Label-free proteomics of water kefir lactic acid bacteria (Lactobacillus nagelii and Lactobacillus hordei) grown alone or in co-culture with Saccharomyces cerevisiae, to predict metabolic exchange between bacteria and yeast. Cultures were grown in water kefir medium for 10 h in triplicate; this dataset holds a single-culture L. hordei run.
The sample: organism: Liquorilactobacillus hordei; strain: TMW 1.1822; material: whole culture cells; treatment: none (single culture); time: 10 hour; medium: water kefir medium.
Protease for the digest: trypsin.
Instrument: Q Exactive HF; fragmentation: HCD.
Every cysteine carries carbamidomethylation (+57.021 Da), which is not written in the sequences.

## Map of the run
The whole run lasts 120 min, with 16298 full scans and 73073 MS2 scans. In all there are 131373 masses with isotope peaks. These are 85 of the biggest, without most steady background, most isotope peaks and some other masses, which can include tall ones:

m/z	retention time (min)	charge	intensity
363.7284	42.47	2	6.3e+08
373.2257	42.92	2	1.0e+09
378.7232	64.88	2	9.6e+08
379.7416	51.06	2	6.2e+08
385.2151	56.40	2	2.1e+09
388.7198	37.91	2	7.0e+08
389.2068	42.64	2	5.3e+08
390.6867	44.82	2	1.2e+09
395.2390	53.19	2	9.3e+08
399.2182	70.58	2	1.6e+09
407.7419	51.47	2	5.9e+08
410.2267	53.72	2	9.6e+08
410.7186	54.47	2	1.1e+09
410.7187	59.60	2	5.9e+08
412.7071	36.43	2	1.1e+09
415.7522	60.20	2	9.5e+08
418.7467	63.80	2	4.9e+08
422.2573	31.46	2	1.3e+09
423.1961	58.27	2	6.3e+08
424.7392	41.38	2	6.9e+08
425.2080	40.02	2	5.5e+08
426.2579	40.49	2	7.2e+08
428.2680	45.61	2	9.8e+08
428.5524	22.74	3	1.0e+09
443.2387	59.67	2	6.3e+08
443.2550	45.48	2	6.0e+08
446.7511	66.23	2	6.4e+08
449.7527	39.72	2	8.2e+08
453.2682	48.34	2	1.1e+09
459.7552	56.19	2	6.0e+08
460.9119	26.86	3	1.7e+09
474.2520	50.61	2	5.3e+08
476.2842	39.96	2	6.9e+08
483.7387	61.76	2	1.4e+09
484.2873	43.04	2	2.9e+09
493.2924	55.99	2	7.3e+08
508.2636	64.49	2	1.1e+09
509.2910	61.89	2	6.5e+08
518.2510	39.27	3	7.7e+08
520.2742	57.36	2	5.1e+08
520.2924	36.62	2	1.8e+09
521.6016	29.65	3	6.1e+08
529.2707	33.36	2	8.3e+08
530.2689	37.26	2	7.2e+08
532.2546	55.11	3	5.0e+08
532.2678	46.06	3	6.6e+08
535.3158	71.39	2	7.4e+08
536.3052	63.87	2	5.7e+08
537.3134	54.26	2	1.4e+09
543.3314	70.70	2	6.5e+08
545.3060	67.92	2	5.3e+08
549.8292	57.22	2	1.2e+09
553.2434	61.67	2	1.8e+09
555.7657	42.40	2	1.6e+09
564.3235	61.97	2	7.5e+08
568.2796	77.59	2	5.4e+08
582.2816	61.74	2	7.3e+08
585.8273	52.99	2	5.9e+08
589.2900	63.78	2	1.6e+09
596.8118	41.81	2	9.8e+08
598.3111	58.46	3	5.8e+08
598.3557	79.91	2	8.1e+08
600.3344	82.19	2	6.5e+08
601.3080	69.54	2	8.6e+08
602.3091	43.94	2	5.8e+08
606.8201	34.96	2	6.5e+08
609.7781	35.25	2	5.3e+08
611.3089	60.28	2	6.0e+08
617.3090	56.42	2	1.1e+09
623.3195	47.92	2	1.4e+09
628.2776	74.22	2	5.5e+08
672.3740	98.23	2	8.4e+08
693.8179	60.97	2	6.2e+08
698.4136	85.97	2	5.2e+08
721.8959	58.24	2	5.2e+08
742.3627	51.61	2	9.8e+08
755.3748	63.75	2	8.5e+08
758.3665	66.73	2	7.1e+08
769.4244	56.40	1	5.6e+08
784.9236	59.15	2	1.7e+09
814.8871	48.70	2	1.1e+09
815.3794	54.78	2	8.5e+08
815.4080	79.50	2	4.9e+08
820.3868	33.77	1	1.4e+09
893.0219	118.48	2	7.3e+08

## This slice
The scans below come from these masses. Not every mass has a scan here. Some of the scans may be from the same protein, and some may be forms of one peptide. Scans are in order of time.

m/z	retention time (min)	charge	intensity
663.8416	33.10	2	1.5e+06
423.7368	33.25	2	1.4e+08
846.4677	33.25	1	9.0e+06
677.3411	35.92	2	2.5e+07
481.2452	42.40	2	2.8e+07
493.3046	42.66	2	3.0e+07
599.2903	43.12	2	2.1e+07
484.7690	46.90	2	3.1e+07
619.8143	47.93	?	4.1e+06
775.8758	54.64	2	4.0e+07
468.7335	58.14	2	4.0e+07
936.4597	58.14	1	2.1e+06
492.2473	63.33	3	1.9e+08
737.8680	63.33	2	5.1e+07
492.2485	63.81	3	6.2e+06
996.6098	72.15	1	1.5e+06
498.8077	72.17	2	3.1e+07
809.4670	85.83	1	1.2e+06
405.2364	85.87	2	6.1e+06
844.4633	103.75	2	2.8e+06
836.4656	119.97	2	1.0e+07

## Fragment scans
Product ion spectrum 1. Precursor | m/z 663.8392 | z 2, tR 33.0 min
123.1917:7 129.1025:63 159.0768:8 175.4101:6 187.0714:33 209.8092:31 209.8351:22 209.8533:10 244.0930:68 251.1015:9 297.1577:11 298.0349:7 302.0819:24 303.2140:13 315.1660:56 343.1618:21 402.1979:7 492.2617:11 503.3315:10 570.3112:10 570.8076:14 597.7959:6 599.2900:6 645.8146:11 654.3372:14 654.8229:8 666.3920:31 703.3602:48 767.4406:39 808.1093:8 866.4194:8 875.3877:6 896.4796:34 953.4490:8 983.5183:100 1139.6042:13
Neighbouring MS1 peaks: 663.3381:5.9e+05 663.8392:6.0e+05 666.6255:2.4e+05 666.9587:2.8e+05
Ion assignments: 129.1025 y1-H2O, 159.0768 a2, 187.0714 b2, 244.0930 b3, 303.2140 y2, 315.1660 a4, 343.1618 b4, 492.2617 y8++, 503.3315 y4, 570.3112 y10++, 570.8076 y10++ isotope, 654.3372 prec-H2O++, 654.8229 prec-NH3++, 666.3920 y5, 767.4406 y6, 896.4796 y7, 983.5183 y8, 1139.6042 y10
Peptide matches:
  GEGVSETYTVRK via the M+1 peak [high]
From: Large ribosomal subunit protein bL19 (rplS, A0A3Q8CT32, Liquorilactobacillus hordei)

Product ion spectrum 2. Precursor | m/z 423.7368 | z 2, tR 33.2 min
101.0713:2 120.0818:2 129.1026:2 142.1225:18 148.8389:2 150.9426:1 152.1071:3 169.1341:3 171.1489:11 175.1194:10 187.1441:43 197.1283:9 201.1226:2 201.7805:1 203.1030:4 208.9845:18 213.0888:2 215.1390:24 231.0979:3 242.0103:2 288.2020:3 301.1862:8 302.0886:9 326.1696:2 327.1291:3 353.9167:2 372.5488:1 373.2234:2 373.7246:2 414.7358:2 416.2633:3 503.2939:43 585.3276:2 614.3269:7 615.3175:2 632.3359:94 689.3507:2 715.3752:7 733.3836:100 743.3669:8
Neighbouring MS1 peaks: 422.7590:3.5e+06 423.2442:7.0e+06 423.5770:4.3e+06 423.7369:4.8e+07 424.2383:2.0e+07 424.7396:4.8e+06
Ion assignments: 101.0713 imm. Q, 175.1194 y1, 187.1441 a2, 197.1283 b2-H2O, 203.1030 TE-CO internal, 213.0888 TE-H2O internal, 215.1390 b2, 231.0979 TE internal, 288.2020 y2, 326.1696 b3-H2O, 414.7358 prec-H2O++, 416.2633 y3, 503.2939 y4, 614.3269 y5-H2O, 632.3359 y5, 715.3752 y6-H2O, 733.3836 y6
Peptide matches:
  ITESQLR [high]
From: Large ribosomal subunit protein bL19 (rplS, A0A3Q8CT32, Liquorilactobacillus hordei)

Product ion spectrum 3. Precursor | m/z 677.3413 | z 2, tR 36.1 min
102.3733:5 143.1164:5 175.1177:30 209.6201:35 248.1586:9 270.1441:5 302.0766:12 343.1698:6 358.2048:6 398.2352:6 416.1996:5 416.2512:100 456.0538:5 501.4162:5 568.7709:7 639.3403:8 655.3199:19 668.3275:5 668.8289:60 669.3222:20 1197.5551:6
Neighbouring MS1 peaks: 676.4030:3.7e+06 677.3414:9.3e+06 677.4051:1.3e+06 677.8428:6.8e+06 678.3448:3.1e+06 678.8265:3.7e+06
Ion assignments: 175.1177 y1, 343.1698 b3, 358.2048 y3-NH3, 639.3403 y5, 668.3275 prec-H2O++, 668.8289 prec-NH3++, 1197.5551 y11
Peptide matches:
  RGEGVSETYTVR [medium]
From: Large ribosomal subunit protein bL19 (rplS, A0A3Q8CT32, Liquorilactobacillus hordei), if the peptide is right

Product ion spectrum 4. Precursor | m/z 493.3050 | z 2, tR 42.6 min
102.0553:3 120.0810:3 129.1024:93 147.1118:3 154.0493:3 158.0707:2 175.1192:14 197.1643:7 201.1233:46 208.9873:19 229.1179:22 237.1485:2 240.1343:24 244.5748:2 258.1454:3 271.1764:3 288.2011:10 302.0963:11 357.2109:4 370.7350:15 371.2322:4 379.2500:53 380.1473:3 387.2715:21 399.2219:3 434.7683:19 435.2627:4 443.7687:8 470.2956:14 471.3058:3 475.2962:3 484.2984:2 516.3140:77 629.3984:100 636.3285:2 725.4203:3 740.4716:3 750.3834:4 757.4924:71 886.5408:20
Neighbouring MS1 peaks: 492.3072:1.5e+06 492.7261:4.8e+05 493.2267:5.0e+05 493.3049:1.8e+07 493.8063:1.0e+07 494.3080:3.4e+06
Ion assignments: 102.0553 imm. E, 175.1192 y1, 201.1233 a2, 229.1179 b2, 240.1343 EK-H2O internal, 258.1454 EK internal, 271.1764 y2-NH3, 288.2011 y2, 357.2109 b3, 370.7350 y6-NH3++, 379.2500 y6++, 387.2715 y3, 434.7683 y7-H2O++, 435.2627 y7-NH3++, 443.7687 y7++, 470.2956 b4, 484.2984 prec-H2O++, 516.3140 y4, 629.3984 y5, 740.4716 y6-NH3, 757.4924 y6, 886.5408 y7
Peptide matches:
  VEKIEVIR [high]
From: Large ribosomal subunit protein bL19 (rplS, A0A3Q8CT32, Liquorilactobacillus hordei)

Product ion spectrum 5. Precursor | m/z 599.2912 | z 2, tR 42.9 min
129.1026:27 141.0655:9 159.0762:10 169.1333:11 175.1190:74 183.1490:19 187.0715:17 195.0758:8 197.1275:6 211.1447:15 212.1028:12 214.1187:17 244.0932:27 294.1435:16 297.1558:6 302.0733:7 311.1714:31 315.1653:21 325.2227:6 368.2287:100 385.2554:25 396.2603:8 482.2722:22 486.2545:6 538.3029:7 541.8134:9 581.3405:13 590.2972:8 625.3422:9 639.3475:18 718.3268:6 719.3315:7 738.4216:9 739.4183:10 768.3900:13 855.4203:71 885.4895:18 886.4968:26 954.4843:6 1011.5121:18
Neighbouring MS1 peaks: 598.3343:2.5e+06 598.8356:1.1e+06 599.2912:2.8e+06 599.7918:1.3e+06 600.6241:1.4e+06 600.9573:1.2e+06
Ion assignments: 159.0762 a2, 175.1190 y1, 187.0715 b2, 244.0932 b3, 311.1714 y5-H2O++, 538.3029 y4, 639.3475 y5, 768.3900 y6, 855.4203 y7, 954.4843 y8, 1011.5121 y9
Peptide matches:
  GEGVSETYTVR [high]
From: Large ribosomal subunit protein bL19 (rplS, A0A3Q8CT32, Liquorilactobacillus hordei)

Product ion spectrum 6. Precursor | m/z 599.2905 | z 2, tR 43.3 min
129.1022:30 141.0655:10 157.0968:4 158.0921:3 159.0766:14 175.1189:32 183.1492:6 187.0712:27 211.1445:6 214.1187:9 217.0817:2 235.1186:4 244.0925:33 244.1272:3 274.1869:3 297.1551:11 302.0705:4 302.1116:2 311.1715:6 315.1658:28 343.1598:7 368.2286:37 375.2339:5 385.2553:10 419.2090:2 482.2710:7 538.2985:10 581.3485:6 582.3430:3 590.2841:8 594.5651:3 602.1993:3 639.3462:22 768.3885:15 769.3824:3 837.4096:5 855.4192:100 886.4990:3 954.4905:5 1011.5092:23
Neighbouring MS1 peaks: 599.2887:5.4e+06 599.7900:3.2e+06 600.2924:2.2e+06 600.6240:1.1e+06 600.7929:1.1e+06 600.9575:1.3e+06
The same precursor as scan 5 and at about the same time. The peaks in common include that scan's b3, y1, y4, y5, y6, y7, y8 and y9.
Ion assignments: 129.1022 GV-CO internal, 157.0968 GV internal, 158.0921 y1-NH3, 159.0766 a2, 175.1189 y1, 187.0712 b2, 217.0817 SE internal, 244.0925 b3, 244.1272 GVS internal, 274.1869 y2, 311.1715 y5-H2O++, 315.1658 a4, 343.1598 b4, 375.2339 y3, 419.2090 y7-H2O++, 538.2985 y4, 590.2841 prec-H2O++, 639.3462 y5, 768.3885 y6, 837.4096 y7-H2O, 855.4192 y7, 954.4905 y8, 1011.5092 y9
Peptide matches:
  GEGVSETYTVR [high]
From: Large ribosomal subunit protein bL19 (rplS, A0A3Q8CT32, Liquorilactobacillus hordei)

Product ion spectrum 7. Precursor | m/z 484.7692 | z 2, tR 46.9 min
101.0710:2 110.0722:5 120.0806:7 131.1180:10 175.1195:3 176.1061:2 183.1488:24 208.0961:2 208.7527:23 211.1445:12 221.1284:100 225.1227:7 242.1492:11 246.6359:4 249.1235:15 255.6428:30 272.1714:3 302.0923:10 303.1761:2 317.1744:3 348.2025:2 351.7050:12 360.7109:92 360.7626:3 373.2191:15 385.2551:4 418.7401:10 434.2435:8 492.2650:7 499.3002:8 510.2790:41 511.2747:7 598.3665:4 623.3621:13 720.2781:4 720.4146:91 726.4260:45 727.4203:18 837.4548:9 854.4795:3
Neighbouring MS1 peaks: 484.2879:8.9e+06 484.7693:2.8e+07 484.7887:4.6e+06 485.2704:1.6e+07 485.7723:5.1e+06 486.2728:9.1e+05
Ion assignments: 110.0722 imm. H, 120.0806 imm. F, 175.1195 y1, 183.1488 PI-CO internal, 211.1445 PI internal, 221.1284 a2, 246.6359 y4-H2O++, 249.1235 b2, 255.6428 y4++, 272.1714 y2, 303.1761 y5-H2O++, 348.2025 PIH internal, 351.7050 y6-H2O++, 360.7109 y6++, 373.2191 y3, 434.2435 y7++, 492.2650 y4-H2O, 510.2790 y4, 623.3621 y5, 720.4146 y6
Peptide matches:
  TFPIHTPR [high]
From: Large ribosomal subunit protein bL19 (rplS, A0A3Q8CT32, Liquorilactobacillus hordei)

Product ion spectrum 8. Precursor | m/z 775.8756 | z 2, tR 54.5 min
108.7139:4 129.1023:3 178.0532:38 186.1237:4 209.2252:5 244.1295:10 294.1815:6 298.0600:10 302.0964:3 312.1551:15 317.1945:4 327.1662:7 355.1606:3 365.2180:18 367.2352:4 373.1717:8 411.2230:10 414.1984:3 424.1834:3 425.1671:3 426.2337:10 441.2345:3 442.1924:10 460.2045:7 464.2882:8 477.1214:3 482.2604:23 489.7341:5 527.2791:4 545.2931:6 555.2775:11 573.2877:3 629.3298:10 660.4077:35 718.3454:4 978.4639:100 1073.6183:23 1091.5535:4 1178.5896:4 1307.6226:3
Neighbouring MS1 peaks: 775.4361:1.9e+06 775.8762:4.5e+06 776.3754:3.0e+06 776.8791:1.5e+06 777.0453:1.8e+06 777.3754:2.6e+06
Ion assignments: 244.1295 b3, 317.1945 y3, 355.1606 b4-H2O, 373.1717 b4, 442.1924 b5-H2O, 460.2045 b5, 489.7341 y9++, 545.2931 a6, 555.2775 b6-H2O, 573.2877 b6, 718.3454 y7, 978.4639 y9, 1091.5535 y10, 1178.5896 y11, 1307.6226 y12
Peptide matches:
  SGVESIPYGQTDAAR [fairly high]
From: Arginine ABC transporter permease (BSQ49_12130, A0A3S6QSM9, Liquorilactobacillus hordei)

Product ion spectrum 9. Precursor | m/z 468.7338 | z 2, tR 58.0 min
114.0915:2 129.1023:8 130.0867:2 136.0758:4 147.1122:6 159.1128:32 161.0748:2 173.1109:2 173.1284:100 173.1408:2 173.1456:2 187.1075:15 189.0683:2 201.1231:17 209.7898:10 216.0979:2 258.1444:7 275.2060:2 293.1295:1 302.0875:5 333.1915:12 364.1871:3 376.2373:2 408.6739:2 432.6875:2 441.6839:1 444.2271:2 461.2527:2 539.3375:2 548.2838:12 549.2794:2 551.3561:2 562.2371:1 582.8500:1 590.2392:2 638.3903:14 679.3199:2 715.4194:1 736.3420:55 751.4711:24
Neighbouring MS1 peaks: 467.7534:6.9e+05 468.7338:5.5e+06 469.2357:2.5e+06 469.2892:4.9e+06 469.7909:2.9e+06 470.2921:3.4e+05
Ion assignments: 129.1023 y1-H2O, 130.0867 y1-NH3, 147.1122 y1, 161.0748 GM-CO internal, 173.1284 a2, 189.0683 GM internal, 201.1231 b2, 216.0979 SQ internal, 258.1444 b3, 333.1915 y2, 444.2271 y3-NH3, 461.2527 y3, 548.2838 y4, 679.3199 y5, 736.3420 y6
Peptide matches:
  SLGMSQWK [high]
From: Arginine ABC transporter permease (BSQ49_12130, A0A3S6QSM9, Liquorilactobacillus hordei)

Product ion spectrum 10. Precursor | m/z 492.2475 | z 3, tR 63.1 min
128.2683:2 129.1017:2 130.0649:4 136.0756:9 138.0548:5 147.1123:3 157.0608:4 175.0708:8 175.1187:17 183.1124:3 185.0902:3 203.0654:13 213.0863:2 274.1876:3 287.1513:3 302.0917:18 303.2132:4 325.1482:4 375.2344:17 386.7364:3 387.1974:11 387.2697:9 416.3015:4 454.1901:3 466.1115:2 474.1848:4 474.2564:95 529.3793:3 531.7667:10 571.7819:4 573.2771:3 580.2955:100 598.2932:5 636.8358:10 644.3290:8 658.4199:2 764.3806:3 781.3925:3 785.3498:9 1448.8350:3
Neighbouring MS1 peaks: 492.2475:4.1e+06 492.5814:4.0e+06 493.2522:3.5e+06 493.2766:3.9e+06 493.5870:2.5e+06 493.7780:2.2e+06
Ion assignments: 175.0708 a2, 175.1187 y1, 185.0902 PD-CO internal, 203.0654 b2, 213.0863 PD internal, 274.1876 y2, 375.2344 y3, 387.1974 y10+++, 474.2564 y8++, 531.7667 y9++, 571.7819 y10-NH3++, 580.2955 y10++, 636.8358 y11++, 644.3290 y6
Peptide matches:
  SDIPDFRPGDTVR [high]
From: Large ribosomal subunit protein bL19 (rplS, A0A3Q8CT32, Liquorilactobacillus hordei)

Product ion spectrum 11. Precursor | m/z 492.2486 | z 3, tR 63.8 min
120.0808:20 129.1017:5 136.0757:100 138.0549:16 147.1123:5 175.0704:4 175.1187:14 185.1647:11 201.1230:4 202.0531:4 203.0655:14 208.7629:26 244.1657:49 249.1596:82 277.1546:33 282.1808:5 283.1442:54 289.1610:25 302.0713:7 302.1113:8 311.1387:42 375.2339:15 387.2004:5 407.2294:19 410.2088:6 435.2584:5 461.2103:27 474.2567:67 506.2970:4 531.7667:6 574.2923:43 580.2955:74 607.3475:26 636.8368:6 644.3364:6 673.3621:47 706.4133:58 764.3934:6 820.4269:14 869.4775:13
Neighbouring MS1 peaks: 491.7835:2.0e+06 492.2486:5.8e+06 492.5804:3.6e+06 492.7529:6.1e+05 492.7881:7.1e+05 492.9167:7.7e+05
Same precursor as scan 10. Shared peaks include scan 10's y1, y3, y6, y8++, y9++, y10++, y10+++ and y11++.
Ion assignments: 120.0808 imm. F, 175.0704 a2, 175.1187 y1, 203.0655 b2, 375.2339 y3, 387.2004 y10+++, 474.2567 y8++, 531.7667 y9++, 580.2955 y10++, 636.8368 y11++, 644.3364 y6
Peptide matches:
  SDIPDFRPGDTVR [high]
From: Large ribosomal subunit protein bL19 (rplS, A0A3Q8CT32, Liquorilactobacillus hordei)
Probably mixed in: LYVTVYPK (2+), giving 147.1123 y1, 244.1657 y2, 277.1546 b2, 407.2294 y3, 506.2970 y4, 607.3475 y5, 706.4133 y6, 869.4775 y7

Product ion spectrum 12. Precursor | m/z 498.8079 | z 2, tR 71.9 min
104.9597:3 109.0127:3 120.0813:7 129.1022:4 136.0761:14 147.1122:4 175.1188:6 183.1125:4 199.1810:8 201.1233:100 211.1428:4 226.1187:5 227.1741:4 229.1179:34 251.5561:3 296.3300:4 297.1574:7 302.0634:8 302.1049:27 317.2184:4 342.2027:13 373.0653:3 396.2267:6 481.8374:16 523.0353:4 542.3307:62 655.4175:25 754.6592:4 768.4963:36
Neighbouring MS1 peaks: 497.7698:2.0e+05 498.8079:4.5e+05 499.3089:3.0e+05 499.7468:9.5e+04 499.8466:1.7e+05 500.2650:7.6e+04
Ion assignments: 129.1022 y1-H2O, 147.1122 y1, 199.1810 II-CO internal, 201.1233 a2, 211.1428 LP internal, 226.1187 PQ internal, 227.1741 II internal, 229.1179 b2, 297.1574 PQA internal, 317.2184 y3, 342.2027 b3, 396.2267 PQAV internal, 542.3307 y5, 655.4175 y6, 768.4963 y7
Peptide matches:
  DIILPQAVK [high]
From: Arginine ABC transporter permease (BSQ49_12130, A0A3S6QSM9, Liquorilactobacillus hordei)

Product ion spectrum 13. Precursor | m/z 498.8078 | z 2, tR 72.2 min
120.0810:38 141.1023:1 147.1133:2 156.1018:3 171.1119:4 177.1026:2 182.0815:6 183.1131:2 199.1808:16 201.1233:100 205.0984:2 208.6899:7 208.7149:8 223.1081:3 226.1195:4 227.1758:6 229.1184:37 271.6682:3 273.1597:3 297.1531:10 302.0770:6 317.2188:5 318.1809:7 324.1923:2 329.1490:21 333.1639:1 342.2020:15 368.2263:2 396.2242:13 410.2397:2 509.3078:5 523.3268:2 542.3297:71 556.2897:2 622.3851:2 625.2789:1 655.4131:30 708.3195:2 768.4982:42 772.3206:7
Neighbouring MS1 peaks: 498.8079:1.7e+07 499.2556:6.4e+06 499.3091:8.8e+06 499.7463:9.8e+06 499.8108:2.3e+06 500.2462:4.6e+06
Same precursor as scan 12 and at about the same time. Recurring here: that scan's b2, b3, y1, y3, y5, y6 and y7.
Ion assignments: 147.1133 y1, 171.1119 AV internal, 199.1808 II-CO internal, 201.1233 a2, 226.1195 PQ internal, 227.1758 II internal, 229.1184 b2, 271.6682 y5++, 297.1531 PQA internal, 317.2188 y3, 324.1923 b3-H2O, 342.2020 b3, 396.2242 PQAV internal, 410.2397 LPQA internal, 542.3297 y5, 655.4131 y6, 768.4982 y7
Peptide matches:
  DIILPQAVK [high]
From: Arginine ABC transporter permease (BSQ49_12130, A0A3S6QSM9, Liquorilactobacillus hordei)

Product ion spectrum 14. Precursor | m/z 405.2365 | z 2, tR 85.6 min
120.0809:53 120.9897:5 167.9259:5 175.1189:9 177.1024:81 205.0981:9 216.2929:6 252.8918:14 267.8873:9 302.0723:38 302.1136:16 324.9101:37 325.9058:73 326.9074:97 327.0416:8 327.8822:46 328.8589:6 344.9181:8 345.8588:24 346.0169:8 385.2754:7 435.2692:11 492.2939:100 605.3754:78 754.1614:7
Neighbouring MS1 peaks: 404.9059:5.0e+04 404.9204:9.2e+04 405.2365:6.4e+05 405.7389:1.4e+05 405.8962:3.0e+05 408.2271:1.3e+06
Ion assignments: 120.0809 imm. F, 175.1189 y1, 177.1024 a2, 205.0981 b2, 435.2692 y3, 492.2939 y4, 605.3754 y5
Peptide matches:
  GFIGFIR [high]
From: Arginine ABC transporter permease (BSQ49_12130, A0A3S6QSM9, Liquorilactobacillus hordei)

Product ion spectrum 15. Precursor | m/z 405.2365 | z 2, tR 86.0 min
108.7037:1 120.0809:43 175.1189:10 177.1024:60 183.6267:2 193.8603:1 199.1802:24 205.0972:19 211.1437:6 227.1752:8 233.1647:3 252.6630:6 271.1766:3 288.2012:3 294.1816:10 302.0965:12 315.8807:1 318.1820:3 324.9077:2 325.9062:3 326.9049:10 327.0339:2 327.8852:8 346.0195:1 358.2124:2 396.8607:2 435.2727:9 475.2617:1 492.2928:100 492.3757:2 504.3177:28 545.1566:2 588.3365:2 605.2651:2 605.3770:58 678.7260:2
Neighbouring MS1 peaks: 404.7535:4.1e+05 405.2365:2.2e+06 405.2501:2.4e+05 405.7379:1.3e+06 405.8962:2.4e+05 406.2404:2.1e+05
The same precursor as scan 14 and at about the same time. Recurring here: that scan's b2, y1, y3, y4 and y5.
Ion assignments: 120.0809 imm. F, 175.1189 y1, 177.1024 a2, 205.0972 b2, 271.1766 y2-NH3, 288.2012 y2, 318.1820 b3, 435.2727 y3, 475.2617 y4-NH3, 492.2928 y4, 605.3770 y5
Peptide matches:
  GFIGFIR [high]
From: Arginine ABC transporter permease (BSQ49_12130, A0A3S6QSM9, Liquorilactobacillus hordei)

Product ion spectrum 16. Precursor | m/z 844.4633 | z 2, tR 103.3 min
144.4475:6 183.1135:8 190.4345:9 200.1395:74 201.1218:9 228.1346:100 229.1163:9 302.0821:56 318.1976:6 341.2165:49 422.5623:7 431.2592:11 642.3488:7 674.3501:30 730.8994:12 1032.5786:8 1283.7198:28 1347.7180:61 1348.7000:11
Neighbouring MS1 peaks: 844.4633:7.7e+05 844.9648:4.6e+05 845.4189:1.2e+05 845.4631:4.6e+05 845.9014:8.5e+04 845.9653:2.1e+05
Ion assignments: 200.1395 a2, 228.1346 b2, 341.2165 b3, 431.2592 y4, 674.3501 y12++, 730.8994 y13++, 1032.5786 y9, 1347.7180 y12
Peptide matches:
  NILPAM[Oxidation]VNQFIGNIK [fairly high]
From: Arginine ABC transporter permease (BSQ49_12130, A0A3S6QSM9, Liquorilactobacillus hordei)

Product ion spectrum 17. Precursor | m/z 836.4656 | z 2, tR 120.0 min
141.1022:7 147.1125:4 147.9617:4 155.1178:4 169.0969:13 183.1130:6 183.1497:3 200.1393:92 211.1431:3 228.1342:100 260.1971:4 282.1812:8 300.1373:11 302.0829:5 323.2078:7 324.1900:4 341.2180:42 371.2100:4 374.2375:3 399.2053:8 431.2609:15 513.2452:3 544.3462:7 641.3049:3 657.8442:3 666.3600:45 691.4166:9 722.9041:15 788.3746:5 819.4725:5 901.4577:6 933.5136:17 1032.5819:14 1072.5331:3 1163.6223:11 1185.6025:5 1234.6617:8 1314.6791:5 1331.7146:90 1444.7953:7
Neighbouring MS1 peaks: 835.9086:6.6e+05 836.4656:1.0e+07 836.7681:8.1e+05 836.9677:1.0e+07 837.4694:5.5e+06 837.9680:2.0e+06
Against scan 16, this peptide measures about 16.00 Da lighter. The peaks in common include scan 16's b2, b3, y4 and y9. Moved by the same mass, divided by the ion's charge: that scan's y12 to 1331.7146, y12++ to 666.3600, y13++ to 722.9041.
Ion assignments: 141.1022 PA-CO internal, 147.1125 y1, 169.0969 PA internal, 183.1497 LP-CO internal, 200.1393 a2, 211.1431 LP internal, 228.1342 b2, 260.1971 y2, 282.1812 LPA internal, 300.1373 PAM internal, 323.2078 b3-H2O, 324.1900 b3-NH3, 341.2180 b3, 374.2375 y3, 399.2053 PAMV internal, 431.2609 y4, 513.2452 PAMVN internal, 544.3462 y5, 641.3049 PAMVNQ internal, 657.8442 y12-NH3++, 666.3600 y12++, 691.4166 y6, 722.9041 y13++, 819.4725 y7, 933.5136 y8, 1032.5819 y9, 1163.6223 y10, 1234.6617 y11, 1314.6791 y12-NH3, 1331.7146 y12, 1444.7953 y13
Peptide matches:
  NILPAMVNQFIGNIK [high]
From: Arginine ABC transporter permease (BSQ49_12130, A0A3S6QSM9, Liquorilactobacillus hordei)

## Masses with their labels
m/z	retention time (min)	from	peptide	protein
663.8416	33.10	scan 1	GEGVSETYTVRK via the M+1 peak	rplS
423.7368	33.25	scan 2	ITESQLR	rplS
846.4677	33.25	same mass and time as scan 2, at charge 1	ITESQLR	rplS
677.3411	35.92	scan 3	RGEGVSETYTVR (uncertain)	rplS, if the peptide is right
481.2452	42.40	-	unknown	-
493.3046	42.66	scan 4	VEKIEVIR	rplS
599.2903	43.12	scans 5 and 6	GEGVSETYTVR	rplS
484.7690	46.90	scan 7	TFPIHTPR	rplS
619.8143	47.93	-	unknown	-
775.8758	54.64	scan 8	SGVESIPYGQTDAAR	Arginine ABC transporter permease (A0A3S6QSM9)
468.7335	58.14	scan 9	SLGMSQWK	Arginine ABC transporter permease (A0A3S6QSM9)
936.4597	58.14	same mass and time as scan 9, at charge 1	SLGMSQWK	Arginine ABC transporter permease (A0A3S6QSM9)
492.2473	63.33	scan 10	SDIPDFRPGDTVR	rplS
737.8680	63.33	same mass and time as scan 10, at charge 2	SDIPDFRPGDTVR	rplS
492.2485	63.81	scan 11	SDIPDFRPGDTVR	rplS
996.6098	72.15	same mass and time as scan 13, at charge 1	DIILPQAVK	Arginine ABC transporter permease (A0A3S6QSM9)
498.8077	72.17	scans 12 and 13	DIILPQAVK	Arginine ABC transporter permease (A0A3S6QSM9)
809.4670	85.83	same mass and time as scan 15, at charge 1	GFIGFIR	Arginine ABC transporter permease (A0A3S6QSM9)
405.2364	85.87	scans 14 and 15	GFIGFIR	Arginine ABC transporter permease (A0A3S6QSM9)
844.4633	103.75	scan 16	NILPAM[Oxidation]VNQFIGNIK	Arginine ABC transporter permease (A0A3S6QSM9)
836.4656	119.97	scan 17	NILPAMVNQFIGNIK	Arginine ABC transporter permease (A0A3S6QSM9)

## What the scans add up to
- Scans 1, 2, 4, 5, 6, 7, 10 and 11: 6 peptides of Large ribosomal subunit protein bL19 (rplS, A0A3Q8CT32, Liquorilactobacillus hordei). These scans cover residues 8-27, 52-63 and 73-88 of its 115 residues. Scan 3 may belong here too.
- Scans 8, 9, 12, 13, 14, 15, 16 and 17: 5 peptides of Arginine ABC transporter permease (BSQ49_12130, A0A3S6QSM9, Liquorilactobacillus hordei). These scans cover residues 59-65, 112-134 and 138-161 of its 223 residues.